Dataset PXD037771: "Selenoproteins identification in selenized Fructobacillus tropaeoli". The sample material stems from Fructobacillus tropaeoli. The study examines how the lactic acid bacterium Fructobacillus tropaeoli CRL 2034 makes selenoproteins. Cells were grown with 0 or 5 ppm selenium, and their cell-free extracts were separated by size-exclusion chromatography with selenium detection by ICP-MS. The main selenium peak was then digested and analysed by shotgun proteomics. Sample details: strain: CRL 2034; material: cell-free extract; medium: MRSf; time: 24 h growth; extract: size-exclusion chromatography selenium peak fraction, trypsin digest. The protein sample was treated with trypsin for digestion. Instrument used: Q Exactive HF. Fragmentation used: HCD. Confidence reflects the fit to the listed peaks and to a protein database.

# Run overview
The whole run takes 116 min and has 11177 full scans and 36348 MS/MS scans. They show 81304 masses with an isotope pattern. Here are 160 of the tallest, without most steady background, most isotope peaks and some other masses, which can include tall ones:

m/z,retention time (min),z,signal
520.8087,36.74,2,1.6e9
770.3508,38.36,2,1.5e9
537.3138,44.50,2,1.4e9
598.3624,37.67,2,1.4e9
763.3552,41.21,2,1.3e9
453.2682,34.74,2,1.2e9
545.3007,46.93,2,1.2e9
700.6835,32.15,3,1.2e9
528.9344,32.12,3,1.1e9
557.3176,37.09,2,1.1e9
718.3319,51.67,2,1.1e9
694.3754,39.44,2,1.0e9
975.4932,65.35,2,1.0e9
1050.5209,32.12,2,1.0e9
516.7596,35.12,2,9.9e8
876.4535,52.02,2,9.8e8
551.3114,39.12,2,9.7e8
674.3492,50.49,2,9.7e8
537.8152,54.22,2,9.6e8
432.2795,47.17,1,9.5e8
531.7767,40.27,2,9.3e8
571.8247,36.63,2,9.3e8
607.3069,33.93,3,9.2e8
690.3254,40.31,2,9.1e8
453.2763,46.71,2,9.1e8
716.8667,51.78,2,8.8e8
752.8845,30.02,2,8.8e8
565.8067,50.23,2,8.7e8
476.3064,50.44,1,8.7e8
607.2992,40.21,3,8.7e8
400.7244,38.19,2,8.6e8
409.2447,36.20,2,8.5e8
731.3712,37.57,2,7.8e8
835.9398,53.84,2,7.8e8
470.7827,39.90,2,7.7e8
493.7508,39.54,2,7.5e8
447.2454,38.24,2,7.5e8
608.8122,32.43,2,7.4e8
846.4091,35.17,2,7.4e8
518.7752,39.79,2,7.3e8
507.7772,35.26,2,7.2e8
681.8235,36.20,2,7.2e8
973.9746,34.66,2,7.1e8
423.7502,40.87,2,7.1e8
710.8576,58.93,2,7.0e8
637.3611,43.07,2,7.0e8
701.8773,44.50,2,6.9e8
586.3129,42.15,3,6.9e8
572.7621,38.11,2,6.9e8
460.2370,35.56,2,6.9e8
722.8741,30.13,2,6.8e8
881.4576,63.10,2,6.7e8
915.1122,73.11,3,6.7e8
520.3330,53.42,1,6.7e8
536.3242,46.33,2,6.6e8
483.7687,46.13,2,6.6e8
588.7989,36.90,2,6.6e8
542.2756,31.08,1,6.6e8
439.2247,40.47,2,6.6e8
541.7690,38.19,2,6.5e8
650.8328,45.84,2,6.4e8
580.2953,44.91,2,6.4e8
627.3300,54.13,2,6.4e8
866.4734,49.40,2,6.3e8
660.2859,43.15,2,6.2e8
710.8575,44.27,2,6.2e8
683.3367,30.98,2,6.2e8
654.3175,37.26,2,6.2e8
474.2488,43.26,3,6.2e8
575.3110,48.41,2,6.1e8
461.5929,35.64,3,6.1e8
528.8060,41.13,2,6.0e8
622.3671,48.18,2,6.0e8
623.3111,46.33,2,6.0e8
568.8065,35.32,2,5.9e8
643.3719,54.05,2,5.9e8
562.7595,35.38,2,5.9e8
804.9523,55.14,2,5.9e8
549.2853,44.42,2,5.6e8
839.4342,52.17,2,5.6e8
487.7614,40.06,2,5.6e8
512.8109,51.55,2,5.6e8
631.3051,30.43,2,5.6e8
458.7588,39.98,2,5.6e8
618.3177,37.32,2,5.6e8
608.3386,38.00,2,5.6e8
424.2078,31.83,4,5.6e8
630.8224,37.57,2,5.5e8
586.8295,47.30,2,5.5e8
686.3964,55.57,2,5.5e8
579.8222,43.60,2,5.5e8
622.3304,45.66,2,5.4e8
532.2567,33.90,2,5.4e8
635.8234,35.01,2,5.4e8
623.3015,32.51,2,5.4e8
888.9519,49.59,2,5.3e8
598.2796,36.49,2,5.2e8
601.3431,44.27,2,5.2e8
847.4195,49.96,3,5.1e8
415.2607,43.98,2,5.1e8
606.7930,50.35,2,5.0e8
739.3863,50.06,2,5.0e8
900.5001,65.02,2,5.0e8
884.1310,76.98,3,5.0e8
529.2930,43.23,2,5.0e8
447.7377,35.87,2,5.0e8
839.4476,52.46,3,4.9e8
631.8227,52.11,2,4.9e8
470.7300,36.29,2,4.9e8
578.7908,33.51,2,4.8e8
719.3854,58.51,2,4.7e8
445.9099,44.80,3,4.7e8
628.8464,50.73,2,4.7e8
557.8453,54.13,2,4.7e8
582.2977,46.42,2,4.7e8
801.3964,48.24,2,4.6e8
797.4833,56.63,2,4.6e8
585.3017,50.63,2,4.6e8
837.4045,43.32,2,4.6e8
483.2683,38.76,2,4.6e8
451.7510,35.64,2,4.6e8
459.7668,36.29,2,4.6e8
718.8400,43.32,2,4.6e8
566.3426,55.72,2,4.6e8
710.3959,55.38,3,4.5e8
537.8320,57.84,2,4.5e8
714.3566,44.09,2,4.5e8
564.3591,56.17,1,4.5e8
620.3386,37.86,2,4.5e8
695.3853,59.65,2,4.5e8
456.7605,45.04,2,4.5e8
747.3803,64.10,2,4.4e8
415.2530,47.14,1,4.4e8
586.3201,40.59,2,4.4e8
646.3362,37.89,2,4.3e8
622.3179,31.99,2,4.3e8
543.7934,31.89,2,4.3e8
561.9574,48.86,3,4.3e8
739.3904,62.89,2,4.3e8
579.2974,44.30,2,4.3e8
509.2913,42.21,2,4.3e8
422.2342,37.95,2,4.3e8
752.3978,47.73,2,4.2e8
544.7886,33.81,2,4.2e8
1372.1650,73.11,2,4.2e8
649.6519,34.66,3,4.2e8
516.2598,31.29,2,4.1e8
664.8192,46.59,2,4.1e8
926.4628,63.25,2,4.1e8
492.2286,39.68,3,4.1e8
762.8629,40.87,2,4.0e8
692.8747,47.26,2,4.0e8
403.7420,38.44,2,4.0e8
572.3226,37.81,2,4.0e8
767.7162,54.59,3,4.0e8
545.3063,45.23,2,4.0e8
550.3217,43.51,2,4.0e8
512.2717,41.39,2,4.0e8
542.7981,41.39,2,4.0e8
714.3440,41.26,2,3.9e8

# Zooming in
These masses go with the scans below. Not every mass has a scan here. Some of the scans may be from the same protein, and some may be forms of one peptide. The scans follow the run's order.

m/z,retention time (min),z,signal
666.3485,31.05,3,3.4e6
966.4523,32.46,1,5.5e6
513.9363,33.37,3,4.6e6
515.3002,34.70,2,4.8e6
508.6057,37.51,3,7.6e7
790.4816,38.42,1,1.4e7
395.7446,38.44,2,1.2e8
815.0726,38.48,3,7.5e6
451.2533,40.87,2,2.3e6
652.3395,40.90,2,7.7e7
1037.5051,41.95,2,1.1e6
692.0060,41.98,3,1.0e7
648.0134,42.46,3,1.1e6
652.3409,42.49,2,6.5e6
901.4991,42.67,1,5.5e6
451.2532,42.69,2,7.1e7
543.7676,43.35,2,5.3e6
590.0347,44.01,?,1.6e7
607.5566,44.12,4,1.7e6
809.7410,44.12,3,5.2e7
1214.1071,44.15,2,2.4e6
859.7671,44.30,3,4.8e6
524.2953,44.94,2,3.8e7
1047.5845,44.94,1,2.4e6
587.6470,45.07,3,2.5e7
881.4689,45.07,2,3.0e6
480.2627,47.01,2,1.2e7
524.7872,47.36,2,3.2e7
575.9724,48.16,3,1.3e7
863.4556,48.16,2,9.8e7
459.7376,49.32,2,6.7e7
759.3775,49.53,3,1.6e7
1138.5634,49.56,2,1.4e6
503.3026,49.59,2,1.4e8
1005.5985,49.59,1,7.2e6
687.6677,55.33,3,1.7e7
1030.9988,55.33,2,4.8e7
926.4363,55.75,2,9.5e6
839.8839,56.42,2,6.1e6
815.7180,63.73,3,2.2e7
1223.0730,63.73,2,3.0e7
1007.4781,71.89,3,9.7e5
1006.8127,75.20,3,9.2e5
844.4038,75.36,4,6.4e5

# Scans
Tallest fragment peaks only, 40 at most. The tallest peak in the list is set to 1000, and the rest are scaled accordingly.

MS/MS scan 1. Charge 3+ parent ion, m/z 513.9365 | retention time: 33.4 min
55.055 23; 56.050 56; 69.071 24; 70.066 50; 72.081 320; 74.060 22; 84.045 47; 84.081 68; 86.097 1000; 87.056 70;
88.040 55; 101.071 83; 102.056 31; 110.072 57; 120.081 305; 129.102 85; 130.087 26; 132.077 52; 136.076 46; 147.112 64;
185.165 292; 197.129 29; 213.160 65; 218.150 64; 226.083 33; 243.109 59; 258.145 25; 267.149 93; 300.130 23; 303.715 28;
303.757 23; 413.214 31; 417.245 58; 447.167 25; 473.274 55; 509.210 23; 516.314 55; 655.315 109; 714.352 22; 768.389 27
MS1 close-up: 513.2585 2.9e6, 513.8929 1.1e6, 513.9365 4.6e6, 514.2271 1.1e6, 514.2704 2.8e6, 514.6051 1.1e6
Likeliest peptide: LVNQGM(+15.99)ILGANHEK (very likely)
From: Leucine--tRNA ligase (leuS, A0ABN9YPF6)
Peaks accounted for: 72.08 -> imm V | 74.06 -> y1++ | 84.05 -> imm E-H2O | 84.08 -> imm K-NH3 | 86.10 -> imm L/I | 87.06 -> imm N | 101.07 -> imm Q | 102.06 -> imm E | 110.07 -> imm H | 129.10 -> y1-H2O | 130.09 -> y1-NH3 | 147.11 -> y1 | 185.17 -> a2 | 213.16 -> b2 | 243.11 -> int(NQ) | 258.15 -> y2-H2O | 300.13 -> int(NQG) | 413.21 -> y3 | 447.17 -> int(NQGM(+15.99)) | 655.32 -> y6

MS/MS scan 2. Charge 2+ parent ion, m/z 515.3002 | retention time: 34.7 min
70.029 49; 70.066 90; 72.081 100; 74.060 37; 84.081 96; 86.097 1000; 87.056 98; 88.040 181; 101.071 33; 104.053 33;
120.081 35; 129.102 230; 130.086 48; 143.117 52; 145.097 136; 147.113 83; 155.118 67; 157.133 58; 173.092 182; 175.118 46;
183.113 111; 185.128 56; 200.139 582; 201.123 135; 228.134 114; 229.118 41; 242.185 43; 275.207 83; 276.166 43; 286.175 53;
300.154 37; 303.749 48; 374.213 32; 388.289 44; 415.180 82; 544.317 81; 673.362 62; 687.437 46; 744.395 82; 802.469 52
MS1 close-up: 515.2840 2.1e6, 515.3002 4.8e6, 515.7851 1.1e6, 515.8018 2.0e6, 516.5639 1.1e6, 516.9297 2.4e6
Likeliest peptide: NLDGLEIKK (near certain)
From: Leucine--tRNA ligase (leuS, A0ABN9YPF6)
Peaks accounted for: 84.08 -> imm K-NH3 | 86.10 -> imm L/I | 87.06 -> a1 | 88.04 -> imm D | 129.10 -> y1-H2O | 130.09 -> y1-NH3 | 147.11 -> y1 | 200.14 -> a2 | 201.12 -> int(LD-CO) | 228.13 -> b2 | 229.12 -> int(LD) | 242.19 -> int(IK) | 275.21 -> y2 | 300.15 -> int(GLE) | 388.29 -> y3 | 415.18 -> int(DGLE) | 687.44 -> y6 | 802.47 -> y7

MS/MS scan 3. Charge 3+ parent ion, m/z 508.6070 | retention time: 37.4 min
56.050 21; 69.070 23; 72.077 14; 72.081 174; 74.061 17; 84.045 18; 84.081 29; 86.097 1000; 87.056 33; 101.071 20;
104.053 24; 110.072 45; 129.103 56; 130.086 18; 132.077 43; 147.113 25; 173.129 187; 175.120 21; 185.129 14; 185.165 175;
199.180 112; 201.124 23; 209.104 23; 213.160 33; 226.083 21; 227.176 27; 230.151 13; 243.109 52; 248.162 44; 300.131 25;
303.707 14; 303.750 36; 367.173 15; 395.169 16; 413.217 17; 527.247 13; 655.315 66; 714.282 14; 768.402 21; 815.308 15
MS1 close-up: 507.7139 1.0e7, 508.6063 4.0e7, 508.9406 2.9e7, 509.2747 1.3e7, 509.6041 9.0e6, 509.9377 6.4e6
Against scan 1, the neutral mass is about 15.99 Da lighter. The peaks in common include that scan's b2, y1, y1++, y3 and y6.
Likeliest peptide: LVNQGMILGANHEK (very likely)
From: Leucine--tRNA ligase (leuS, A0ABN9YPF6)
Peaks accounted for: 72.08 -> imm V | 74.06 -> y1++ | 84.05 -> imm E-H2O | 84.08 -> imm K-NH3 | 86.10 -> imm L/I | 87.06 -> imm N | 101.07 -> imm Q | 104.05 -> imm M | 110.07 -> imm H | 129.10 -> y1-H2O | 130.09 -> y1-NH3 | 147.11 -> y1 | 185.17 -> a2 | 199.18 -> int(IL-CO) | 213.16 -> b2 | 227.18 -> int(IL) | 243.11 -> int(NQ) | 300.13 -> int(NQG) | 413.22 -> y3 | 527.25 -> y4 | 655.32 -> y6 | 768.40 -> y7

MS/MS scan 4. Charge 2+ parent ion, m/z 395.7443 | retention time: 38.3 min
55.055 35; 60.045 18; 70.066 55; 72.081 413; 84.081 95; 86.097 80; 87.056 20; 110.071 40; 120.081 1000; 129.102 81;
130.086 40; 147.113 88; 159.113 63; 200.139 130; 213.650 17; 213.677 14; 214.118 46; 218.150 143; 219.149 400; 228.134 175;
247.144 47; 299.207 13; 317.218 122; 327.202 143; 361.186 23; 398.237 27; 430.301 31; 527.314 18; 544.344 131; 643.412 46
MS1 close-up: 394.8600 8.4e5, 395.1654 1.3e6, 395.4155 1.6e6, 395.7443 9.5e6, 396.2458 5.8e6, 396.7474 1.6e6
Likeliest peptide: FVNIVAK (near certain)
From: Leucine--tRNA ligase (leuS, A0ABN9YPF6)
Peaks accounted for: 72.08 -> imm V | 84.08 -> imm K-NH3 | 86.10 -> imm L/I | 87.06 -> imm N | 120.08 -> imm F | 129.10 -> y1-H2O | 130.09 -> y1-NH3 | 147.11 -> y1 | 200.14 -> y2-H2O | 214.12 -> int(VN) | 218.15 -> y2 | 219.15 -> a2 | 228.13 -> int(NI) | 247.14 -> b2 | 299.21 -> y3-H2O | 317.22 -> y3 | 327.20 -> int(VNI) | 361.19 -> b3 | 398.24 -> int(NIVA) | 430.30 -> y4 | 527.31 -> y5-NH3 | 544.34 -> y5 | 643.41 -> y6

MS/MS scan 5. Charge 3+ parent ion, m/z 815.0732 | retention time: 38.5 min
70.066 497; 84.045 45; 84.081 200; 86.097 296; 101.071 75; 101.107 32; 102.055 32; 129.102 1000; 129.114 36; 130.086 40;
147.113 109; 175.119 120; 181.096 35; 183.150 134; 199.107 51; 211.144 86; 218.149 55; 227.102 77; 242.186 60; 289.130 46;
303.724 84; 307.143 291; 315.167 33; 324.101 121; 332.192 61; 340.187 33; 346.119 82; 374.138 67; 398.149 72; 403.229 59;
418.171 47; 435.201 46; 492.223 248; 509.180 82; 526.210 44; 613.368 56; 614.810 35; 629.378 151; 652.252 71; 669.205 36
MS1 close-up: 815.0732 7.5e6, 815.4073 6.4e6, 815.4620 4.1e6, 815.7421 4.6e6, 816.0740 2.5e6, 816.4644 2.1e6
Likeliest peptide: LPEM(+15.99)TEEQLKPSGTGESPLANAK (very likely)
From: Leucine--tRNA ligase (leuS, A0ABN9YPF6)
Peaks accounted for: 70.07 -> imm P | 84.05 -> imm E-H2O | 84.08 -> imm K-NH3 | 86.10 -> imm L/I | 101.07 -> imm Q | 101.11 -> imm K | 102.06 -> imm E | 129.10 -> y1-H2O | 130.09 -> y1-NH3 | 147.11 -> y1 | 183.15 -> a2 | 211.14 -> b2 | 218.15 -> y2 | 315.17 -> y3-NH3 | 332.19 -> y3 | 340.19 -> b3 | 374.14 -> int(PEM(+15.99)) | 403.23 -> y4 | 613.37 -> y6 | 614.81 -> y13++

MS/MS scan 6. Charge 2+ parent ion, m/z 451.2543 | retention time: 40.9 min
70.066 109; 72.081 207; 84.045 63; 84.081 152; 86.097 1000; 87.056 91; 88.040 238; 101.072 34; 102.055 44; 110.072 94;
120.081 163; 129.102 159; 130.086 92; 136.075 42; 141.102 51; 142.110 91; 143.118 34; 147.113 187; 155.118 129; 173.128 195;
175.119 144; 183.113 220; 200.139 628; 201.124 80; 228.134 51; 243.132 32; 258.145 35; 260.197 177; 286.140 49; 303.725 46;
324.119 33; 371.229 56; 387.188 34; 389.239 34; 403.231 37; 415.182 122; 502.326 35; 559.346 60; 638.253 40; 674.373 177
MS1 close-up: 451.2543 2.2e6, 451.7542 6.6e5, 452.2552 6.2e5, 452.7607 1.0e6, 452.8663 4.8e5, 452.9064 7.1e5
Compared with scan 2, the neutral mass is about 128.09 Da lighter. Recurring here: that scan's b2 and y1. Moved by the same mass: that scan's y3 to 260.20 (y2 here), y6 to 559.35 (y5 here), y7 to 674.37 (y6 here).
Likeliest peptide: NLDGLEIK (near certain)
From: Leucine--tRNA ligase (leuS, A0ABN9YPF6)
Peaks accounted for: 84.05 -> imm E-H2O | 84.08 -> imm K-NH3 | 86.10 -> imm L/I | 87.06 -> a1 | 88.04 -> imm D | 102.06 -> imm E | 129.10 -> y1-H2O | 130.09 -> y1-NH3 | 147.11 -> y1 | 200.14 -> a2 | 228.13 -> b2 | 243.13 -> int(LE) | 260.20 -> y2 | 286.14 -> int(LDG) | 371.23 -> y3-H2O | 389.24 -> y3 | 415.18 -> int(DGLE) | 502.33 -> y4 | 559.35 -> y5 | 674.37 -> y6

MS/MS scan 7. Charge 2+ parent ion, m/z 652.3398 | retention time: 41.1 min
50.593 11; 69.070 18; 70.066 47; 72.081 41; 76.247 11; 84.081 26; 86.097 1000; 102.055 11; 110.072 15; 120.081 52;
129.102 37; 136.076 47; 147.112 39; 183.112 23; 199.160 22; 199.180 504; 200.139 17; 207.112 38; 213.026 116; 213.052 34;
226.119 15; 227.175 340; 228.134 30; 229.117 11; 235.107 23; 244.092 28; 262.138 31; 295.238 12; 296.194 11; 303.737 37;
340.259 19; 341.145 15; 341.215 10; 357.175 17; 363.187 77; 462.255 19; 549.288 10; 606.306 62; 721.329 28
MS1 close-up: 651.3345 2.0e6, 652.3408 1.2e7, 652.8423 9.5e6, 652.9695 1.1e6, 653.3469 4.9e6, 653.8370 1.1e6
Likeliest peptide: LLINEDGSVTDK (near certain)
From: Leucine--tRNA ligase (leuS, A0ABN9YPF6)
Peaks accounted for: 72.08 -> imm V | 84.08 -> imm K-NH3 | 86.10 -> imm L/I | 102.06 -> imm E | 129.10 -> y1-H2O | 147.11 -> y1 | 199.18 -> a2 | 200.14 -> int(IN-CO) | 227.18 -> b2 | 228.13 -> int(IN) | 244.09 -> int(NE) | 262.14 -> y2 | 340.26 -> b3 | 341.22 -> int(LIN) | 357.18 -> int(INE) | 363.19 -> y3 | 462.26 -> y4 | 549.29 -> y5 | 606.31 -> y6 | 721.33 -> y7

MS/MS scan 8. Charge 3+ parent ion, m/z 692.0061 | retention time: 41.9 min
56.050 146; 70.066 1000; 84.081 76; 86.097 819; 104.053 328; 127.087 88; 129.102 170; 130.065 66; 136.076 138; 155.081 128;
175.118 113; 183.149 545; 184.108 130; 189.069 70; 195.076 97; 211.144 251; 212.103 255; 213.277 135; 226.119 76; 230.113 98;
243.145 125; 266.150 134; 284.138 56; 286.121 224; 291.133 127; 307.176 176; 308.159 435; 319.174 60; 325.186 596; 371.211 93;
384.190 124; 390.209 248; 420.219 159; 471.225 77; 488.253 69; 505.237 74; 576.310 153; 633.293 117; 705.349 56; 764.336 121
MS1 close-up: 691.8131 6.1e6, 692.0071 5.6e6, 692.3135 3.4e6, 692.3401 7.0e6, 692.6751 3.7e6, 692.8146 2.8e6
Likeliest peptide: MGPLTQNKPWSEEGVTGSR (very likely)
From: Leucine--tRNA ligase (leuS, A0ABN9YPF6)
Peaks accounted for: 70.07 -> imm P | 84.08 -> imm K-NH3 | 86.10 -> imm L/I | 104.05 -> imm M | 175.12 -> y1 | 189.07 -> b2 | 286.12 -> b3 | 319.17 -> y3 | 420.22 -> y4 | 576.31 -> y6 | 705.35 -> y7

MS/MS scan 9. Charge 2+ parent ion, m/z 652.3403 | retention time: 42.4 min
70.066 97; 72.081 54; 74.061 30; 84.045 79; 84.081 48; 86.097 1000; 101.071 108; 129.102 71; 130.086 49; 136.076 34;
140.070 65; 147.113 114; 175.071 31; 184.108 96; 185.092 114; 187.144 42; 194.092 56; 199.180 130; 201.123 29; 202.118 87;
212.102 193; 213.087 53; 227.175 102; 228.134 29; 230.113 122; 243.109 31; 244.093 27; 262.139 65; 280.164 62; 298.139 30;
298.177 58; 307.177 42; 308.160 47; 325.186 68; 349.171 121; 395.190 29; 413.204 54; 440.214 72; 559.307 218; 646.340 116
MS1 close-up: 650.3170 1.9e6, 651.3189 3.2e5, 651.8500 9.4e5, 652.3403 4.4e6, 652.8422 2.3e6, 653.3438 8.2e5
Same precursor as scan 7. Shared peaks include that scan's b2, y1 and y2.
Likeliest peptide: LLINEDGSVTDK (very likely)
From: Leucine--tRNA ligase (leuS, A0ABN9YPF6)
Peaks accounted for: 72.08 -> imm V | 74.06 -> imm T | 84.05 -> imm E-H2O | 84.08 -> imm K-NH3 | 86.10 -> imm L/I | 129.10 -> y1-H2O | 130.09 -> y1-NH3 | 147.11 -> y1 | 199.18 -> a2 | 227.18 -> b2 | 262.14 -> y2

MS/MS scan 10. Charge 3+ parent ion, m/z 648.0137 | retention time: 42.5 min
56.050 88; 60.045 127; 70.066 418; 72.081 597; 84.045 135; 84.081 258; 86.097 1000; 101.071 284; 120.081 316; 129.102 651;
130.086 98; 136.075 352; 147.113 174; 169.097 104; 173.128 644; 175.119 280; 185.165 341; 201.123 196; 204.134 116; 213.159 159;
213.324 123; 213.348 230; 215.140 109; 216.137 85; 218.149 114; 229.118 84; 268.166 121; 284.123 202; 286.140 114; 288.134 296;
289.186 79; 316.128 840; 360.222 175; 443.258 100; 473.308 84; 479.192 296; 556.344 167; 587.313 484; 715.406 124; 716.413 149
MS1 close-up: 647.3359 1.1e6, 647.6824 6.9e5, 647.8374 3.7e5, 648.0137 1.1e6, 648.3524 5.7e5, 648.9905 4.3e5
Likeliest peptide: SKQVLPADASQDDLIAAAK isolated at M+1 (very likely)
From: Leucine--tRNA ligase (leuS, A0ABN9YPF6)
Peaks accounted for: 60.05 -> a1 | 70.07 -> imm P | 72.08 -> imm V | 84.05 -> imm Q-NH3 | 84.08 -> imm K-NH3 | 86.10 -> imm L/I | 101.07 -> imm Q | 129.10 -> y1-H2O | 130.09 -> y1-NH3 | 147.11 -> y1 | 201.12 -> y2-NH3 | 216.14 -> b2 | 218.15 -> y2 | 284.12 -> int(PAD) | 289.19 -> y3 | 360.22 -> y4 | 443.26 -> b4 | 473.31 -> y5 | 556.34 -> b5

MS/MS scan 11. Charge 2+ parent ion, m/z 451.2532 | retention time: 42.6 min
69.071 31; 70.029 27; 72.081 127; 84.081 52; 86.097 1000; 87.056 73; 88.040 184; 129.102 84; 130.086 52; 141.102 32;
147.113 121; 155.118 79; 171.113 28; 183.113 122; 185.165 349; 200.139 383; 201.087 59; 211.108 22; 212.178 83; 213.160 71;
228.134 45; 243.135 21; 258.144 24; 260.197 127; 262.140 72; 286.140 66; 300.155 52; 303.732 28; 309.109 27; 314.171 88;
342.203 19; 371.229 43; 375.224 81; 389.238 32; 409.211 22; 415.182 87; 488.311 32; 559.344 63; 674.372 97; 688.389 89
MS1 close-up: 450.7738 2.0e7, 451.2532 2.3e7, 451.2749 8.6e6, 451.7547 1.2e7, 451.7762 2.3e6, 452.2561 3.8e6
The same precursor as scan 6, but 2 min later. Recurring here: that scan's b2, y1, y2, y3, y5 and y6.
Likeliest peptide: NLDGLEIK (near certain)
From: Leucine--tRNA ligase (leuS, A0ABN9YPF6)
Peaks accounted for: 84.08 -> imm K-NH3 | 86.10 -> imm L/I | 87.06 -> a1 | 88.04 -> imm D | 129.10 -> y1-H2O | 130.09 -> y1-NH3 | 147.11 -> y1 | 171.11 -> int(GL) | 200.14 -> a2 | 211.11 -> b2-NH3 | 228.13 -> b2 | 243.14 -> int(LE) | 260.20 -> y2 | 286.14 -> int(LDG) | 300.16 -> int(GLE) | 371.23 -> y3-H2O | 389.24 -> y3 | 415.18 -> int(DGLE) | 559.34 -> y5 | 674.37 -> y6

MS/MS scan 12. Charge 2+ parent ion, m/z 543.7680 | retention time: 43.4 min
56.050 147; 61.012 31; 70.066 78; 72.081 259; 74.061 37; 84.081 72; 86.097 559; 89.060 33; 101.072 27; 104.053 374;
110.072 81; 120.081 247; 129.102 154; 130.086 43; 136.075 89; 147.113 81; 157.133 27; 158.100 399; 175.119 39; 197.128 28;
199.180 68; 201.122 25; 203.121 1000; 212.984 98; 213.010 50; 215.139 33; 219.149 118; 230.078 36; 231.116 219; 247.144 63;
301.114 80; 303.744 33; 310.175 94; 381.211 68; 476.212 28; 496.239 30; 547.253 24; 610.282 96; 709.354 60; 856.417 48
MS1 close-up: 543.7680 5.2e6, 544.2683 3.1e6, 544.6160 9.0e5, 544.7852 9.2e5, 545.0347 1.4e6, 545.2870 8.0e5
Likeliest peptide: MVFVNDAYK (near certain)
From: Leucine--tRNA ligase (leuS, A0ABN9YPF6)
Peaks accounted for: 72.08 -> imm V | 84.08 -> imm K-NH3 | 104.05 -> imm M | 120.08 -> imm F | 129.10 -> y1-H2O | 130.09 -> y1-NH3 | 136.08 -> imm Y | 147.11 -> y1 | 203.12 -> a2 | 219.15 -> int(VF-CO) | 230.08 -> int(ND) | 231.12 -> b2 | 247.14 -> int(VF) | 301.11 -> int(NDA) | 310.18 -> y2 | 381.21 -> y3 | 476.21 -> int(FVND) | 496.24 -> y4 | 610.28 -> y5 | 709.35 -> y6 | 856.42 -> y7

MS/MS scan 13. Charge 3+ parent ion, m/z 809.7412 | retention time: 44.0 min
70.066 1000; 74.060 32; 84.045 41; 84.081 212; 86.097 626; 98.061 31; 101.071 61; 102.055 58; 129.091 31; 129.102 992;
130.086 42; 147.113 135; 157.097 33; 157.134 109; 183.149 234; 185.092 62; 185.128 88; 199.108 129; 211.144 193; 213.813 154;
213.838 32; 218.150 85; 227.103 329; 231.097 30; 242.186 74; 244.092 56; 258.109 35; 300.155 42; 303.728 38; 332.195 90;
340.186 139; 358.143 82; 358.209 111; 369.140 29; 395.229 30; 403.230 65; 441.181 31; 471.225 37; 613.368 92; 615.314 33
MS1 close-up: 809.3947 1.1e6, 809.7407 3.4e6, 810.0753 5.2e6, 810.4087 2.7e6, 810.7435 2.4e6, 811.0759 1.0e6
Relative to scan 5, this peptide measures about 16.00 Da lighter. Shared peaks include that scan's b2, b3, y1, y2, y3, y4 and y6.
Likeliest peptide: LPEMTEEQLKPSGTGESPLANAK (very likely)
From: Leucine--tRNA ligase (leuS, A0ABN9YPF6)
Peaks accounted for: 70.07 -> imm P | 74.06 -> y1++ | 84.05 -> imm E-H2O | 84.08 -> imm K-NH3 | 86.10 -> imm L/I | 101.07 -> imm Q | 102.06 -> imm E | 129.10 -> y1-H2O | 130.09 -> y1-NH3 | 147.11 -> y1 | 157.10 -> int(PS-CO) | 157.13 -> int(LA-CO) | 183.15 -> a2 | 185.09 -> int(PS) | 185.13 -> int(LA) | 199.11 -> int(PE-CO) | 211.14 -> b2 | 218.15 -> y2 | 227.10 -> int(PE) | 231.10 -> int(TE) | 242.19 -> int(LK) | 258.11 -> int(EQ) | 332.20 -> y3 | 340.19 -> b3 | 358.14 -> int(PEM) | 403.23 -> y4 | 471.23 -> b4 | 613.37 -> y6

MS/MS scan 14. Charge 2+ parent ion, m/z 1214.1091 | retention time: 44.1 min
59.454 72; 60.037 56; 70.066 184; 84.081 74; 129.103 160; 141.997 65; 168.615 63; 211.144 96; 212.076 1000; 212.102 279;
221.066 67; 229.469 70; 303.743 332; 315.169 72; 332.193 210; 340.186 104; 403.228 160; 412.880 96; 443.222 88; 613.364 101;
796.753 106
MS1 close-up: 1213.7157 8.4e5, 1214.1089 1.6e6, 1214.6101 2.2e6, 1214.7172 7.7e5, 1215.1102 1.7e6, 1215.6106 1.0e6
The same neutral mass as scan 13, at another charge and at about the same time. Recurring here: that scan's b2, b3, y3, y4 and y6.
Likeliest peptide: LPEMTEEQLKPSGTGESPLANAK (toss-up)
From: Leucine--tRNA ligase (leuS, A0ABN9YPF6), if the peptide is right
Peaks accounted for: 70.07 -> imm P | 84.08 -> imm K-NH3 | 129.10 -> y1-H2O | 211.14 -> b2 | 315.17 -> y3-NH3 | 332.19 -> y3 | 340.19 -> b3 | 403.23 -> y4 | 613.36 -> y6

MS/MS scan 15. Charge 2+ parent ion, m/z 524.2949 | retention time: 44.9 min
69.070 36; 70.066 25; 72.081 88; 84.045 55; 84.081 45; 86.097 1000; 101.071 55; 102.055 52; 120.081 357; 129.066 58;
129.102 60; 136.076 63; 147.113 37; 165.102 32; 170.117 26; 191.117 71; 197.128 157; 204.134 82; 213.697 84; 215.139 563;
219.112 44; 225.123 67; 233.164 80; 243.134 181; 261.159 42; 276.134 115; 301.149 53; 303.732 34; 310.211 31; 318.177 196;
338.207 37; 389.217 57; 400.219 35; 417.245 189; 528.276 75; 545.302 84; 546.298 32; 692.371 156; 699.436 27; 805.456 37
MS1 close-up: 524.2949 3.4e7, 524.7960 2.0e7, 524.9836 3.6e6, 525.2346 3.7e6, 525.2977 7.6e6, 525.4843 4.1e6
Likeliest peptide: EIIFQVNGK (near certain)
From: Leucine--tRNA ligase (leuS, A0ABN9YPF6)
Peaks accounted for: 72.08 -> imm V | 84.05 -> imm E-H2O | 84.08 -> imm K-NH3 | 86.10 -> imm L/I | 101.07 -> imm Q | 102.06 -> a1 | 120.08 -> imm F | 129.10 -> y1-H2O | 147.11 -> y1 | 204.13 -> y2 | 215.14 -> a2 | 225.12 -> b2-H2O | 233.16 -> int(IF-CO) | 243.13 -> b2 | 261.16 -> int(IF) | 276.13 -> int(FQ) | 301.15 -> y3-NH3 | 318.18 -> y3 | 338.21 -> b3-H2O | 389.22 -> int(IFQ) | 400.22 -> y4-NH3 | 417.25 -> y4 | 528.28 -> y5-NH3 | 545.30 -> y5 | 692.37 -> y6 | 805.46 -> y7

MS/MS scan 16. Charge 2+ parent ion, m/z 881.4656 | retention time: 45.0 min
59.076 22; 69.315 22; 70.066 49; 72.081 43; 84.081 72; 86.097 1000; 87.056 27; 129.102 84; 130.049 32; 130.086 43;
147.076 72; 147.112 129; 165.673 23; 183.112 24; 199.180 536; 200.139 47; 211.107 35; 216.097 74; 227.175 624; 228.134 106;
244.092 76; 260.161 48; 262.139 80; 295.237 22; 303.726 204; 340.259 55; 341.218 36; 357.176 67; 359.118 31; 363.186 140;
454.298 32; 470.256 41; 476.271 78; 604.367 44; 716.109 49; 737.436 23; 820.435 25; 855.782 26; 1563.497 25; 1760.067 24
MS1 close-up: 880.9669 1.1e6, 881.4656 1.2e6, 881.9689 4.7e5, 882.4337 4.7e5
Likeliest peptide: LLINEDGSVTDKLTDK isolated at M+1 (near certain)
From: Leucine--tRNA ligase (leuS, A0ABN9YPF6)
Peaks accounted for: 72.08 -> imm V | 84.08 -> imm K-NH3 | 86.10 -> imm L/I | 87.06 -> imm N | 129.10 -> y1-H2O | 130.09 -> y1-NH3 | 147.11 -> y1 | 199.18 -> a2 | 200.14 -> int(IN-CO) | 216.10 -> int(NE-CO) | 227.18 -> b2 | 228.13 -> int(IN) | 244.09 -> int(NE) | 262.14 -> y2 | 340.26 -> b3 | 341.22 -> int(LIN) | 357.18 -> int(INE) | 359.12 -> int(NED) | 363.19 -> y3 | 454.30 -> b4 | 470.26 -> int(LINE) | 476.27 -> y4 | 604.37 -> y5 | 820.44 -> y7

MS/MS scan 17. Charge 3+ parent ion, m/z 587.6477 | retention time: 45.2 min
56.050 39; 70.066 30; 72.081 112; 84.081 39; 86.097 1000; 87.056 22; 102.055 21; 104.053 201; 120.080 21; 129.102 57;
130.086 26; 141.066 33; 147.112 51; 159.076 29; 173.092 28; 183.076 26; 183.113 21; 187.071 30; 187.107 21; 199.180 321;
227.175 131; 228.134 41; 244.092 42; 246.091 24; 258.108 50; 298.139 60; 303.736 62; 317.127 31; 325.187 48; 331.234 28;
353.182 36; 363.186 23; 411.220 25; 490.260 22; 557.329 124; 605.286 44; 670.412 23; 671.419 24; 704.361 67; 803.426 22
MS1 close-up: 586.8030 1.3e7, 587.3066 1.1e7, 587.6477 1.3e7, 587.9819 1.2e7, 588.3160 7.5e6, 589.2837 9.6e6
Relative to scan 7, the neutral mass is about 457.26 Da heavier. Shared peaks include scan 7's b2, y1 and y3.
Likeliest peptide: LLINEDGSVTDKLTDK (toss-up)
From: Leucine--tRNA ligase (leuS, A0ABN9YPF6), if the peptide is right
Peaks accounted for: 72.08 -> imm V | 84.08 -> imm K-NH3 | 86.10 -> imm L/I | 87.06 -> imm N | 102.06 -> imm E | 129.10 -> y1-H2O | 130.09 -> y1-NH3 | 147.11 -> y1 | 173.09 -> y3-H2O++ | 187.11 -> int(SV) | 199.18 -> a2 | 227.18 -> b2 | 228.13 -> int(IN) | 244.09 -> int(NE) | 363.19 -> y3 | 803.43 -> y7-NH3

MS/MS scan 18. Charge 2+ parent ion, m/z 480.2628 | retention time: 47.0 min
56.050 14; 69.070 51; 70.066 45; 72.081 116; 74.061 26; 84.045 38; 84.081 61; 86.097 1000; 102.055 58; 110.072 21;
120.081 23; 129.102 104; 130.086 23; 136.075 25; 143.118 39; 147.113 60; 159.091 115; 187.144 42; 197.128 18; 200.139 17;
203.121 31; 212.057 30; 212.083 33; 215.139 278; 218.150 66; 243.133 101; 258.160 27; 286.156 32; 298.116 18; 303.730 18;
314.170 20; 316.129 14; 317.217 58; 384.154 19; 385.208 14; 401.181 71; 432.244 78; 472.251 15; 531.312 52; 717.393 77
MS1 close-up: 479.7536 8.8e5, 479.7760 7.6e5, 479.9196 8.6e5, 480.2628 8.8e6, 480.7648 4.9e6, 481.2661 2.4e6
Likeliest peptide: IEWVDVAK (near certain)
From: Uncharacterized membrane protein YcfT (YcfT) (R53137_KAKDMLNK_00485, A0ABN9YN78)
Peaks accounted for: 72.08 -> imm V | 84.05 -> imm E-H2O | 84.08 -> imm K-NH3 | 86.10 -> imm L/I | 102.06 -> imm E | 129.10 -> y1-H2O | 130.09 -> y1-NH3 | 147.11 -> y1 | 159.09 -> imm W | 200.14 -> y2-H2O | 215.14 -> a2 | 218.15 -> y2 | 243.13 -> b2 | 258.16 -> int(WV-CO) | 286.16 -> int(WV) | 298.12 -> int(EW-H2O) | 314.17 -> int(VDV) | 316.13 -> int(EW) | 317.22 -> y3 | 385.21 -> int(VDVA) | 401.18 -> int(WVD) | 432.24 -> y4 | 531.31 -> y5 | 717.39 -> y6

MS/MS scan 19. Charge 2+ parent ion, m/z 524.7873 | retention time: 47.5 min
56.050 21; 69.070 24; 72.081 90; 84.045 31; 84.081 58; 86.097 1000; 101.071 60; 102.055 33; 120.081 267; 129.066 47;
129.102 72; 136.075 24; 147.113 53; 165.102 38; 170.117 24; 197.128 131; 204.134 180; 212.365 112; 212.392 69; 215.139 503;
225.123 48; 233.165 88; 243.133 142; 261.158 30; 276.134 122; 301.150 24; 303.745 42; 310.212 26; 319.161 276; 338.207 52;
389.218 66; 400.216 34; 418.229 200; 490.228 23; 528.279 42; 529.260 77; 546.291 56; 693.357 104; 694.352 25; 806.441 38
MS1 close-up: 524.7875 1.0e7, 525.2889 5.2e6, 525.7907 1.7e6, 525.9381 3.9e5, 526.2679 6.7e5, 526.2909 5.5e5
Compared with scan 15, this peptide measures about 0.98 Da heavier. Shared peaks include scan 15's b2, y1 and y2. Moved by the same mass: scan 15's y3 to 319.16, y4 to 418.23, y5 to 546.29, y6 to 693.36, y7 to 806.44.
Likeliest peptide: EIIFQVN(+0.98)GK (near certain)
From: Leucine--tRNA ligase (leuS, A0ABN9YPF6)
Peaks accounted for: 72.08 -> imm V | 84.05 -> imm E-H2O | 84.08 -> imm K-NH3 | 86.10 -> imm L/I | 101.07 -> imm Q | 102.06 -> a1 | 120.08 -> imm F | 129.10 -> y1-H2O | 147.11 -> y1 | 204.13 -> y2 | 215.14 -> a2 | 225.12 -> b2-H2O | 233.17 -> int(IF-CO) | 243.13 -> b2 | 261.16 -> int(IF) | 276.13 -> int(FQ) | 301.15 -> y3-H2O | 319.16 -> y3 | 338.21 -> b3-H2O | 389.22 -> int(IFQ) | 400.22 -> y4-H2O | 418.23 -> y4 | 490.23 -> int(FQVN(+0.98)) | 529.26 -> y5-NH3 | 546.29 -> y5 | 693.36 -> y6 | 806.44 -> y7

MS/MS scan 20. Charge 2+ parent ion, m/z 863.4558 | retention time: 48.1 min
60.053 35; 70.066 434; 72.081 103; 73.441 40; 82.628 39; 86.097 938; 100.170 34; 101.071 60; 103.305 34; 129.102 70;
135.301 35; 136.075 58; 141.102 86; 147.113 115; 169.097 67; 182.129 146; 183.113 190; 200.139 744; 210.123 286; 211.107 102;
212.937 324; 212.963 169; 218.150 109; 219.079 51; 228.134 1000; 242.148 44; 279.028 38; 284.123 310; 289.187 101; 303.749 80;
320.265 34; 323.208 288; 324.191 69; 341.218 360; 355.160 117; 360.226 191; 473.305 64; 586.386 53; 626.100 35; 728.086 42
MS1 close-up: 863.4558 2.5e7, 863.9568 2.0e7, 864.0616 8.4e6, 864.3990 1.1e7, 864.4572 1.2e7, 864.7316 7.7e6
Likeliest peptide: QVLPADASQDDLIAAAK (near certain)
From: Leucine--tRNA ligase (leuS, A0ABN9YPF6)
Peaks accounted for: 70.07 -> imm P | 72.08 -> imm V | 86.10 -> imm L/I | 101.07 -> a1 | 129.10 -> y1-H2O | 141.10 -> int(PA-CO) | 147.11 -> y1 | 169.10 -> int(PA) | 200.14 -> a2 | 210.12 -> b2-H2O | 211.11 -> b2-NH3 | 218.15 -> y2 | 228.13 -> b2 | 284.12 -> int(PAD) | 289.19 -> y3 | 323.21 -> b3-H2O | 324.19 -> b3-NH3 | 341.22 -> b3 | 355.16 -> int(PADA) | 360.23 -> y4 | 473.31 -> y5 | 586.39 -> y6

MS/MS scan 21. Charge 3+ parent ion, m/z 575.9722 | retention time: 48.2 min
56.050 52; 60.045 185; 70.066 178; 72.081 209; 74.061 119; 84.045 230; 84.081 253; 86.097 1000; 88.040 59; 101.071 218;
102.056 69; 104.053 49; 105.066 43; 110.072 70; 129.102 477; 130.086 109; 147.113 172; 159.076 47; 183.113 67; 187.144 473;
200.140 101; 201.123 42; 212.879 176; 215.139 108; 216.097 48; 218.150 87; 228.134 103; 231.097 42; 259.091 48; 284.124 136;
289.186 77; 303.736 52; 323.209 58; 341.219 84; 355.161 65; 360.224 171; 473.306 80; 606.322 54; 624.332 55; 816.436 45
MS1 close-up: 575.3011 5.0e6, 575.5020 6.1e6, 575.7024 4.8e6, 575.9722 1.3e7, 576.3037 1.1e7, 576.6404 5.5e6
The same neutral mass as scan 20, in a different charge state and at about the same time. Shared peaks include that scan's b2, b3, y1, y2, y3, y4 and y5.
Likeliest peptide: QVLPADASQDDLIAAAK (near certain)
From: Leucine--tRNA ligase (leuS, A0ABN9YPF6)
Peaks accounted for: 60.05 -> imm S | 70.07 -> imm P | 72.08 -> imm V | 74.06 -> y1++ | 84.05 -> imm Q-NH3 | 84.08 -> imm K-NH3 | 86.10 -> imm L/I | 88.04 -> imm D | 101.07 -> a1 | 129.10 -> y1-H2O | 130.09 -> y1-NH3 | 147.11 -> y1 | 159.08 -> int(AS) | 200.14 -> a2 | 201.12 -> y2-NH3 | 216.10 -> int(SQ) | 218.15 -> y2 | 228.13 -> b2 | 284.12 -> int(PAD) | 289.19 -> y3 | 323.21 -> b3-H2O | 341.22 -> b3 | 355.16 -> int(PADA) | 360.22 -> y4 | 473.31 -> y5 | 606.32 -> b6-H2O | 624.33 -> b6 | 816.44 -> y8

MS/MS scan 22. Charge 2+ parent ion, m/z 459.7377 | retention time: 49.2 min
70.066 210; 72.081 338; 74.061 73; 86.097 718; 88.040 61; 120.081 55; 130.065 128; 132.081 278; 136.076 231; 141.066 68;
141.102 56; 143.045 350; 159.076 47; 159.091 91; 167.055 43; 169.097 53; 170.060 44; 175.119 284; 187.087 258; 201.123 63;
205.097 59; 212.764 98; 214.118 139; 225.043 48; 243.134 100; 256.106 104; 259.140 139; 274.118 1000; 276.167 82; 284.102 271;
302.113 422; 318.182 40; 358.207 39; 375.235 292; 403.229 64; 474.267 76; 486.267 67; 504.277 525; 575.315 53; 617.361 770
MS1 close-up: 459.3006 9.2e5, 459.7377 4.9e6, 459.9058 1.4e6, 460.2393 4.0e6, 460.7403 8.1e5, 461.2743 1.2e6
Likeliest peptide: DWLEVTR (near certain)
From: Leucine--tRNA ligase (leuS, A0ABN9YPF6)
Peaks accounted for: 72.08 -> imm V | 74.06 -> imm T | 86.10 -> imm L/I | 88.04 -> a1 | 159.09 -> imm W | 175.12 -> y1 | 201.12 -> int(VT) | 243.13 -> int(LE) | 259.14 -> y2-NH3 | 274.12 -> a2 | 276.17 -> y2 | 284.10 -> b2-H2O | 302.11 -> b2 | 358.21 -> y3-NH3 | 375.24 -> y3 | 486.27 -> y4-H2O | 504.28 -> y4 | 617.36 -> y5

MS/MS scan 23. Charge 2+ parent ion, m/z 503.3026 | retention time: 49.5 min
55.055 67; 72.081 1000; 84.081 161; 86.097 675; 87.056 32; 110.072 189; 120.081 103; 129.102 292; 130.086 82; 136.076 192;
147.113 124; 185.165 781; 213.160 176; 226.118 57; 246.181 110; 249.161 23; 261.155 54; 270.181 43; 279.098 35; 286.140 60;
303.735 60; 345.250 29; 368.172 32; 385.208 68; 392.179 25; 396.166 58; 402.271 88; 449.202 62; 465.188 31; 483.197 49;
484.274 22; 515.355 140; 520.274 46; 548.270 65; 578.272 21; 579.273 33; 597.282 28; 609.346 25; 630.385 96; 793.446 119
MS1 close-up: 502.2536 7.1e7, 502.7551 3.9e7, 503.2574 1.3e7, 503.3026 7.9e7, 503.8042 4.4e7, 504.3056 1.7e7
Likeliest peptide: VLYDLGVVK (near certain)
From: Leucine--tRNA ligase (leuS, A0ABN9YPF6)
Peaks accounted for: 72.08 -> imm V | 84.08 -> imm K-NH3 | 86.10 -> imm L/I | 129.10 -> y1-H2O | 130.09 -> y1-NH3 | 136.08 -> imm Y | 147.11 -> y1 | 185.17 -> a2 | 213.16 -> b2 | 246.18 -> y2 | 270.18 -> int(LGV) | 279.10 -> int(YD) | 286.14 -> int(DLG) | 345.25 -> y3 | 385.21 -> int(DLGV) | 392.18 -> int(LYD) | 402.27 -> y4 | 449.20 -> int(YDLG) | 515.36 -> y5 | 630.39 -> y6 | 793.45 -> y7

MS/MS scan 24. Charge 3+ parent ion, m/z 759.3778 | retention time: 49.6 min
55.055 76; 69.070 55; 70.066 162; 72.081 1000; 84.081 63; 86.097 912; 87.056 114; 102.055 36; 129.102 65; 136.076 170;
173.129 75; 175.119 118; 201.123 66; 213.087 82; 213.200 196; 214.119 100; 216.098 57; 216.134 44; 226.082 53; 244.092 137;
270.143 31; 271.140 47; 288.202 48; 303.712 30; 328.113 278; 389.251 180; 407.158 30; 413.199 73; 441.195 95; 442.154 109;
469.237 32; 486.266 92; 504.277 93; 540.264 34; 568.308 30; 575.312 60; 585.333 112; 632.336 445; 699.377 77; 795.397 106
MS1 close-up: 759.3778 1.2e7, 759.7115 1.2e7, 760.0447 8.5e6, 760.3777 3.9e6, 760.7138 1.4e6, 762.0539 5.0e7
Likeliest peptide: SKGNVVNPDDIVNEYGADTLR (near certain)
From: Leucine--tRNA ligase (leuS, A0ABN9YPF6)
Peaks accounted for: 70.07 -> imm P | 72.08 -> imm V | 84.08 -> imm K-NH3 | 86.10 -> imm L/I | 87.06 -> imm N | 102.06 -> imm E | 136.08 -> imm Y | 175.12 -> y1 | 213.09 -> int(PD) | 214.12 -> int(NV) | 216.10 -> int(NE-CO) | 216.13 -> b2 | 226.08 -> int(NE-H2O) | 244.09 -> int(NE) | 271.14 -> int(GNV) | 288.20 -> y2 | 328.11 -> int(PDD) | 389.25 -> y3 | 407.16 -> int(NEY) | 441.20 -> int(PDDI) | 442.15 -> int(NPDD) | 469.24 -> b5-NH3 | 486.27 -> b5 | 504.28 -> y4 | 540.26 -> int(PDDIV) | 568.31 -> b6-NH3 | 575.31 -> y5 | 585.33 -> b6 | 632.34 -> y6 | 699.38 -> b7 | 795.40 -> y7

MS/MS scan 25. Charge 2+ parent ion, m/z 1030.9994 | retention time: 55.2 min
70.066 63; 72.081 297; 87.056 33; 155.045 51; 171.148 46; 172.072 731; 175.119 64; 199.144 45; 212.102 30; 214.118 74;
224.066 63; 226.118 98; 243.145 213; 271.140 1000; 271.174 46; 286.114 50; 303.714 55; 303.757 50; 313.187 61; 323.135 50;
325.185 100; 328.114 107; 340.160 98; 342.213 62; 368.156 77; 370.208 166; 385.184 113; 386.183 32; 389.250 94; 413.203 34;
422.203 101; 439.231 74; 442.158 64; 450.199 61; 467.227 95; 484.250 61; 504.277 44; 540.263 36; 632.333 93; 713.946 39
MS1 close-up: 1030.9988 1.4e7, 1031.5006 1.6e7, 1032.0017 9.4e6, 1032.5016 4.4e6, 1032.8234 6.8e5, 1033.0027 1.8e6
Against scan 24, the neutral mass is about 215.13 Da lighter. Recurring here: that scan's y1, y3, y4 and y6. Moved by the same mass: that scan's b5 to 271.14 (b3 here), b6 to 370.21 (b4 here), b7 to 484.25 (b5 here).
Likeliest peptide: GNVVNPDDIVNEYGADTLR (very likely)
From: Leucine--tRNA ligase (leuS, A0ABN9YPF6)
Peaks accounted for: 70.07 -> imm P | 72.08 -> imm V | 87.06 -> imm N | 155.05 -> b2-NH3 | 171.15 -> int(VV-CO) | 172.07 -> b2 | 175.12 -> y1 | 199.14 -> int(VV) | 212.10 -> int(NP) | 214.12 -> int(NV) | 243.15 -> a3 | 271.14 -> b3 | 271.17 -> y2-NH3 | 313.19 -> int(NVV) | 328.11 -> int(PDD) | 342.21 -> a4 | 370.21 -> b4 | 389.25 -> y3 | 442.16 -> int(NPDD) | 467.23 -> b5-NH3 | 484.25 -> b5 | 504.28 -> y4 | 540.26 -> int(PDDIV) | 632.33 -> y6

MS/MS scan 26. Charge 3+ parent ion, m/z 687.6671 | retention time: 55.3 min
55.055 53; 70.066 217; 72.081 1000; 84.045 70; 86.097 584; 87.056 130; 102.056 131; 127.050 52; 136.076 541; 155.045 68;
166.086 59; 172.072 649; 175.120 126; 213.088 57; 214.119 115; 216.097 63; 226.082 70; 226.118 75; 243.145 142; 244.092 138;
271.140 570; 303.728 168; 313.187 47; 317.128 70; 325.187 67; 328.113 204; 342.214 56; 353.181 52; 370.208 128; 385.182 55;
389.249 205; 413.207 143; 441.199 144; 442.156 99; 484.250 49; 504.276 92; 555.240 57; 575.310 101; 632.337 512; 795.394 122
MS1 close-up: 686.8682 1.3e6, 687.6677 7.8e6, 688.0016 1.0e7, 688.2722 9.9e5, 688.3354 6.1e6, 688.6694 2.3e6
Same neutral mass as scan 25, in a different charge state and at about the same time. The peaks in common include scan 25's b2, b3, b4, b5, y1, y3, y4 and y6.
Likeliest peptide: GNVVNPDDIVNEYGADTLR (near certain)
From: Leucine--tRNA ligase (leuS, A0ABN9YPF6)
Peaks accounted for: 70.07 -> imm P | 72.08 -> imm V | 84.05 -> imm E-H2O | 86.10 -> imm L/I | 87.06 -> imm N | 102.06 -> imm E | 136.08 -> imm Y | 155.05 -> b2-NH3 | 172.07 -> b2 | 175.12 -> y1 | 213.09 -> int(PD) | 214.12 -> int(NV) | 216.10 -> int(NE-CO) | 226.08 -> int(NE-H2O) | 243.15 -> a3 | 244.09 -> int(NE) | 271.14 -> b3 | 313.19 -> int(NVV) | 328.11 -> int(PDD) | 342.21 -> a4 | 353.18 -> b4-NH3 | 370.21 -> b4 | 389.25 -> y3 | 441.20 -> int(PDDI) | 442.16 -> int(NPDD) | 484.25 -> b5 | 504.28 -> y4 | 575.31 -> y5 | 632.34 -> y6 | 795.39 -> y7

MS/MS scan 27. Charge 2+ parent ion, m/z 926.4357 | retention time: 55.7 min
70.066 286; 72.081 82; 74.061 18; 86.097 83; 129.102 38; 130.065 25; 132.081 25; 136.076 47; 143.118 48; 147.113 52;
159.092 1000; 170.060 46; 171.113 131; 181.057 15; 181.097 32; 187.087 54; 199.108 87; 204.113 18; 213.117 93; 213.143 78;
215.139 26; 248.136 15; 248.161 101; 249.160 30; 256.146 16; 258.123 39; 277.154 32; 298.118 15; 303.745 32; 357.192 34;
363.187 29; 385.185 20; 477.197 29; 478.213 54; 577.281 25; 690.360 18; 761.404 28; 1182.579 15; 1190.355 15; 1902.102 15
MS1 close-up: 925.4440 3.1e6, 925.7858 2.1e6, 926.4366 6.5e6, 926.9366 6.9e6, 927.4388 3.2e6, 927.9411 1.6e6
Likeliest peptide: VAWPTYDEEALVDDTK (near certain)
From: Leucine--tRNA ligase (leuS, A0ABN9YPF6)
Peaks accounted for: 70.07 -> imm P | 72.08 -> imm V | 74.06 -> imm T | 86.10 -> imm L/I | 129.10 -> y1-H2O | 136.08 -> imm Y | 143.12 -> a2 | 147.11 -> y1 | 159.09 -> imm W | 171.11 -> b2 | 181.10 -> int(PT-H2O) | 199.11 -> int(PT) | 248.16 -> y2 | 258.12 -> int(AW) | 357.19 -> b3 | 363.19 -> y3 | 385.19 -> int(WPT) | 477.20 -> int(PTYD) | 478.21 -> y4 | 577.28 -> y5 | 690.36 -> y6 | 761.40 -> y7

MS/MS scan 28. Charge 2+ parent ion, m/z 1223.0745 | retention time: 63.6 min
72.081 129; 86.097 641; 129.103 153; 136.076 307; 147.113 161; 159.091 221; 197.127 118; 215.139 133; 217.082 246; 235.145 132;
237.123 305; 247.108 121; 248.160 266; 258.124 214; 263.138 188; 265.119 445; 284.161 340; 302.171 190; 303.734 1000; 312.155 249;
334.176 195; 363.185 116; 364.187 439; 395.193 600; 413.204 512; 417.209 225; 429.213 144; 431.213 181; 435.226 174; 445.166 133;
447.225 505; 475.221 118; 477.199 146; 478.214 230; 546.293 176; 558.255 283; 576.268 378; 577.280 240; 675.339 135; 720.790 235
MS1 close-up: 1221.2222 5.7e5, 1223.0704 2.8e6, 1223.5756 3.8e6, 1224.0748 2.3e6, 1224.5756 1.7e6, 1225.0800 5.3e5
Compared with scan 27, this peptide measures about 593.28 Da heavier. Recurring here: scan 27's y1, y2, y3, y4 and y5.
Likeliest peptide: ESITYVAWPTYDEEALVDDTK (very likely)
From: Leucine--tRNA ligase (leuS, A0ABN9YPF6)
Peaks accounted for: 72.08 -> imm V | 86.10 -> imm L/I | 129.10 -> y1-H2O | 136.08 -> imm Y | 147.11 -> y1 | 159.09 -> imm W | 217.08 -> b2 | 248.16 -> y2 | 302.17 -> a3 | 312.16 -> b3-H2O | 334.18 -> int(YVA) | 363.19 -> y3 | 364.19 -> int(TYV) | 413.20 -> b4-H2O | 431.21 -> b4 | 435.23 -> int(TYVA) | 477.20 -> int(PTYD) | 478.21 -> y4 | 576.27 -> b5-H2O | 577.28 -> y5 | 675.34 -> b6-H2O

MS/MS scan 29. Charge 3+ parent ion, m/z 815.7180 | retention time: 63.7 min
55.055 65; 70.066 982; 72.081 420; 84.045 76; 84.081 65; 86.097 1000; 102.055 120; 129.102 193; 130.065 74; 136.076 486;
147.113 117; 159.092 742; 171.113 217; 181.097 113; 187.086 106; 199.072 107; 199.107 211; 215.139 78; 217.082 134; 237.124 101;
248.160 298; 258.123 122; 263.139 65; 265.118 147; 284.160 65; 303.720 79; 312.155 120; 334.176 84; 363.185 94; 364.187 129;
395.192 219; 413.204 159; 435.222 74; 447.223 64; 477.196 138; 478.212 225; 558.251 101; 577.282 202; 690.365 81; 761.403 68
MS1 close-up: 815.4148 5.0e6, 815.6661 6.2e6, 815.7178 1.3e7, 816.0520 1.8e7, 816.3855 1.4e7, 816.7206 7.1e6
Same neutral mass as scan 28, at another charge and at about the same time. Recurring here: that scan's b2, y1, y2, y3, y4 and y5.
Likeliest peptide: ESITYVAWPTYDEEALVDDTK (very likely)
From: Leucine--tRNA ligase (leuS, A0ABN9YPF6)
Peaks accounted for: 70.07 -> imm P | 72.08 -> imm V | 84.05 -> imm E-H2O | 84.08 -> imm K-NH3 | 86.10 -> imm L/I | 102.06 -> a1 | 129.10 -> y1-H2O | 136.08 -> imm Y | 147.11 -> y1 | 159.09 -> imm W | 171.11 -> int(VA) | 181.10 -> int(PT-H2O) | 199.07 -> b2-H2O | 199.11 -> int(PT) | 215.14 -> int(IT) | 217.08 -> b2 | 237.12 -> int(TY-CO) | 248.16 -> y2 | 258.12 -> int(AW) | 263.14 -> int(YV) | 265.12 -> int(TY) | 312.16 -> b3-H2O | 334.18 -> int(YVA) | 363.19 -> y3 | 364.19 -> int(TYV) | 413.20 -> b4-H2O | 435.22 -> int(TYVA) | 477.20 -> int(PTYD) | 478.21 -> y4 | 577.28 -> y5 | 690.37 -> y6 | 761.40 -> y7

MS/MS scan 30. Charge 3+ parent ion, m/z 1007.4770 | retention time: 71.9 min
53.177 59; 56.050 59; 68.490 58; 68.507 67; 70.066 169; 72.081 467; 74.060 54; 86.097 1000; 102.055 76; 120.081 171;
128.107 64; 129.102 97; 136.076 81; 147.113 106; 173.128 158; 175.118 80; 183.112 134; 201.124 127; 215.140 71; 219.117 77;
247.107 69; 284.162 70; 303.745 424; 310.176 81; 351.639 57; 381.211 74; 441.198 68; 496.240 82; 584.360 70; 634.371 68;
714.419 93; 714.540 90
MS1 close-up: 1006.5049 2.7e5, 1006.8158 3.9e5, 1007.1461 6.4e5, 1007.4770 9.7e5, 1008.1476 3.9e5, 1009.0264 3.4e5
Likeliest peptide: VTEDLENM(+15.99)HFNTAISTLMVFVN(+0.98)DAYK isolated at M+1 (long shot) / VTEDLENM(+15.99)HFN(+0.98)TAISTLMVFVNDAYK isolated at M+1 (long shot) / VTEDLENMHFNTAISTLM(+15.99)VFVNDAYK isolated at M+2 (long shot) / VTEDLEN(+0.98)M(+15.99)HFNTAISTLMVFVNDAYK isolated at M+1 (long shot)
From: Leucine--tRNA ligase (leuS, A0ABN9YPF6), if the peptide is right
Peaks accounted for (first sequence): 72.08 -> imm V | 74.06 -> y1++ | 86.10 -> imm L/I | 102.06 -> imm E | 120.08 -> imm F | 129.10 -> y1-H2O | 136.08 -> imm Y | 147.11 -> y1 | 173.13 -> a2 | 183.11 -> b2-H2O | 201.12 -> b2 | 215.14 -> int(TL) | 310.18 -> y2 | 381.21 -> y3 | 496.24 -> y4

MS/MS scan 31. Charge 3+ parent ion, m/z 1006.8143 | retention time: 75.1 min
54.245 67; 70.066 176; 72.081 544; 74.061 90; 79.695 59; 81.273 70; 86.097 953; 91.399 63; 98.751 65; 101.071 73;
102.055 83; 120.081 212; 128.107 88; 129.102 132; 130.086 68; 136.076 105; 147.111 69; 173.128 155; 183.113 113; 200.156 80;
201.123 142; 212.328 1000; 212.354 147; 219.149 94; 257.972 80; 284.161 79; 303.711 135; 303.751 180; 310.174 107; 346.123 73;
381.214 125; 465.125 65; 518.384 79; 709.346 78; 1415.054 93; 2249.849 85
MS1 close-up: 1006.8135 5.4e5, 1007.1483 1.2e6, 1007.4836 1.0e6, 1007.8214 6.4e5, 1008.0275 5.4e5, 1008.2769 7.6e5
Likeliest peptide: VTEDLENMHFNTAISTLM(+15.99)VFVNDAYK (toss-up) / VTEDLENM(+15.99)HFNTAISTLMVFVNDAYK (long shot)
From: Leucine--tRNA ligase (leuS, A0ABN9YPF6), if the peptide is right
Peaks accounted for (first sequence): 72.08 -> imm V | 74.06 -> y1++ | 86.10 -> imm L/I | 102.06 -> imm E | 120.08 -> imm F | 129.10 -> y1-H2O | 130.09 -> y1-NH3 | 136.08 -> imm Y | 147.11 -> y1 | 173.13 -> a2 | 183.11 -> b2-H2O | 201.12 -> b2 | 310.17 -> y2 | 346.12 -> int(TED) | 381.21 -> y3 | 709.35 -> y6

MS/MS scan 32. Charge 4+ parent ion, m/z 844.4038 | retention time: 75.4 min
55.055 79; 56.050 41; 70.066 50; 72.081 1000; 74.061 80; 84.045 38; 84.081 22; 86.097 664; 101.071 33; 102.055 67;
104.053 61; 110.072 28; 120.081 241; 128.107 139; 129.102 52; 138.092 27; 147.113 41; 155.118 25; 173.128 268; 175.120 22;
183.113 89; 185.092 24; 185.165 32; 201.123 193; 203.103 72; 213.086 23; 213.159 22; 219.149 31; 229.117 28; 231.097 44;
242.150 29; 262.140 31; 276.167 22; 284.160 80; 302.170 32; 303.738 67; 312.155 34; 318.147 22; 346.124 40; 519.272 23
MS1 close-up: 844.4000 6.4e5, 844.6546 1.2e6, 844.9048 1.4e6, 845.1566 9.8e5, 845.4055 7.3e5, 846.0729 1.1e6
Likeliest peptide: VTEDLENMHFNTAISTLMVFVNDAYKEDK (toss-up)
From: Leucine--tRNA ligase (leuS, A0ABN9YPF6), if the peptide is right
Peaks accounted for: 72.08 -> imm V | 74.06 -> y1++ | 84.05 -> imm E-H2O | 84.08 -> imm K-NH3 | 86.10 -> imm L/I | 102.06 -> imm E | 104.05 -> imm M | 110.07 -> imm H | 120.08 -> imm F | 129.10 -> y1-H2O | 147.11 -> y1 | 173.13 -> a2 | 183.11 -> b2-H2O | 201.12 -> b2 | 203.10 -> int(TE-CO) | 213.09 -> int(TE-H2O) | 229.12 -> int(DL) | 231.10 -> int(TE) | 262.14 -> y2 | 302.17 -> a3 | 312.16 -> b3-H2O | 346.12 -> int(TED) | 519.27 -> y4

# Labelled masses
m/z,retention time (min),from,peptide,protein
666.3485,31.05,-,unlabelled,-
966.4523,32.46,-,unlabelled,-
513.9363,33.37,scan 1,LVNQGM(+15.99)ILGANHEK,leuS
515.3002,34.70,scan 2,NLDGLEIKK,leuS
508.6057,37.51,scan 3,LVNQGMILGANHEK,leuS
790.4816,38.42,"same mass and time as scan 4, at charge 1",FVNIVAK,leuS
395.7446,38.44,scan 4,FVNIVAK,leuS
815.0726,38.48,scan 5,LPEM(+15.99)TEEQLKPSGTGESPLANAK,leuS
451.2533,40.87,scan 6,NLDGLEIK,leuS
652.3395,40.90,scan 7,LLINEDGSVTDK,leuS
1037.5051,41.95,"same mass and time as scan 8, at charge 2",MGPLTQNKPWSEEGVTGSR,leuS
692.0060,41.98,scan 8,MGPLTQNKPWSEEGVTGSR,leuS
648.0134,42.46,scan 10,SKQVLPADASQDDLIAAAK isolated at M+1,leuS
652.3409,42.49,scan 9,LLINEDGSVTDK,leuS
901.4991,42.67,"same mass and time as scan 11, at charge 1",NLDGLEIK,leuS
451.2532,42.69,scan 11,NLDGLEIK,leuS
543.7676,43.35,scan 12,MVFVNDAYK,leuS
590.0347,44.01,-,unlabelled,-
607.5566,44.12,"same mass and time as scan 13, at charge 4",LPEMTEEQLKPSGTGESPLANAK,leuS
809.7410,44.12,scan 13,LPEMTEEQLKPSGTGESPLANAK,leuS
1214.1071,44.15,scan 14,LPEMTEEQLKPSGTGESPLANAK (uncertain),"leuS, if the peptide is right"
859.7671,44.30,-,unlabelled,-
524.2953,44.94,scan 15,EIIFQVNGK,leuS
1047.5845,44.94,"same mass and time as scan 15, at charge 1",EIIFQVNGK,leuS
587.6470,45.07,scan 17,LLINEDGSVTDKLTDK (uncertain),"leuS, if the peptide is right"
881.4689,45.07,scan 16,LLINEDGSVTDKLTDK isolated at M+1,leuS
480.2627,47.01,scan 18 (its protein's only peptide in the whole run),IEWVDVAK,Uncharacterized membrane protein YcfT (YcfT) (A0ABN9YN78) (rests on one peptide)
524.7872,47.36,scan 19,EIIFQVN(+0.98)GK,leuS
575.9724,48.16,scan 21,QVLPADASQDDLIAAAK,leuS
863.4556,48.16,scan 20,QVLPADASQDDLIAAAK,leuS
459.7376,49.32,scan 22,DWLEVTR,leuS
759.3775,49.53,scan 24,SKGNVVNPDDIVNEYGADTLR,leuS
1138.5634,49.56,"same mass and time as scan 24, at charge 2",SKGNVVNPDDIVNEYGADTLR,leuS
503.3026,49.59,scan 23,VLYDLGVVK,leuS
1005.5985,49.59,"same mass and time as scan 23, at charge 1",VLYDLGVVK,leuS
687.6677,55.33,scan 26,GNVVNPDDIVNEYGADTLR,leuS
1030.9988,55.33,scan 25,GNVVNPDDIVNEYGADTLR,leuS
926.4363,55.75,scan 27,VAWPTYDEEALVDDTK,leuS
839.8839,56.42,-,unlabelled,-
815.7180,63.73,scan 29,ESITYVAWPTYDEEALVDDTK,leuS
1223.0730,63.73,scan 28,ESITYVAWPTYDEEALVDDTK,leuS
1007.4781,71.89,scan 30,VTEDLENM(+15.99)HFNTAISTLMVFVN(+0.98)DAYK isolated at M+1 (only a guess),"leuS, if the peptide is right"
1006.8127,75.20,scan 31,VTEDLENMHFNTAISTLM(+15.99)VFVNDAYK (only a guess),"leuS, if the peptide is right"
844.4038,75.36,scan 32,VTEDLENMHFNTAISTLMVFVNDAYKEDK (uncertain),"leuS, if the peptide is right"

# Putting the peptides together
- Scans 1, 2, 3, 4, 5, 6, 7, 8, 9, 10, 11, 12, 13, 15, 16, 19, 20, 21, 22, 23, 24, 25, 26, 27, 28 and 29: 18 peptides of Leucine--tRNA ligase (leuS, A0ABN9YPF6). These scans cover residues 453-482, 552-560, 568-581, 585-605, 611-629, 638-653, 686-694, 730-759, 762-780, 788-796 and 804-810 of its 810 residues. Scans 14, 17, 30, 31 and 32 may belong here too.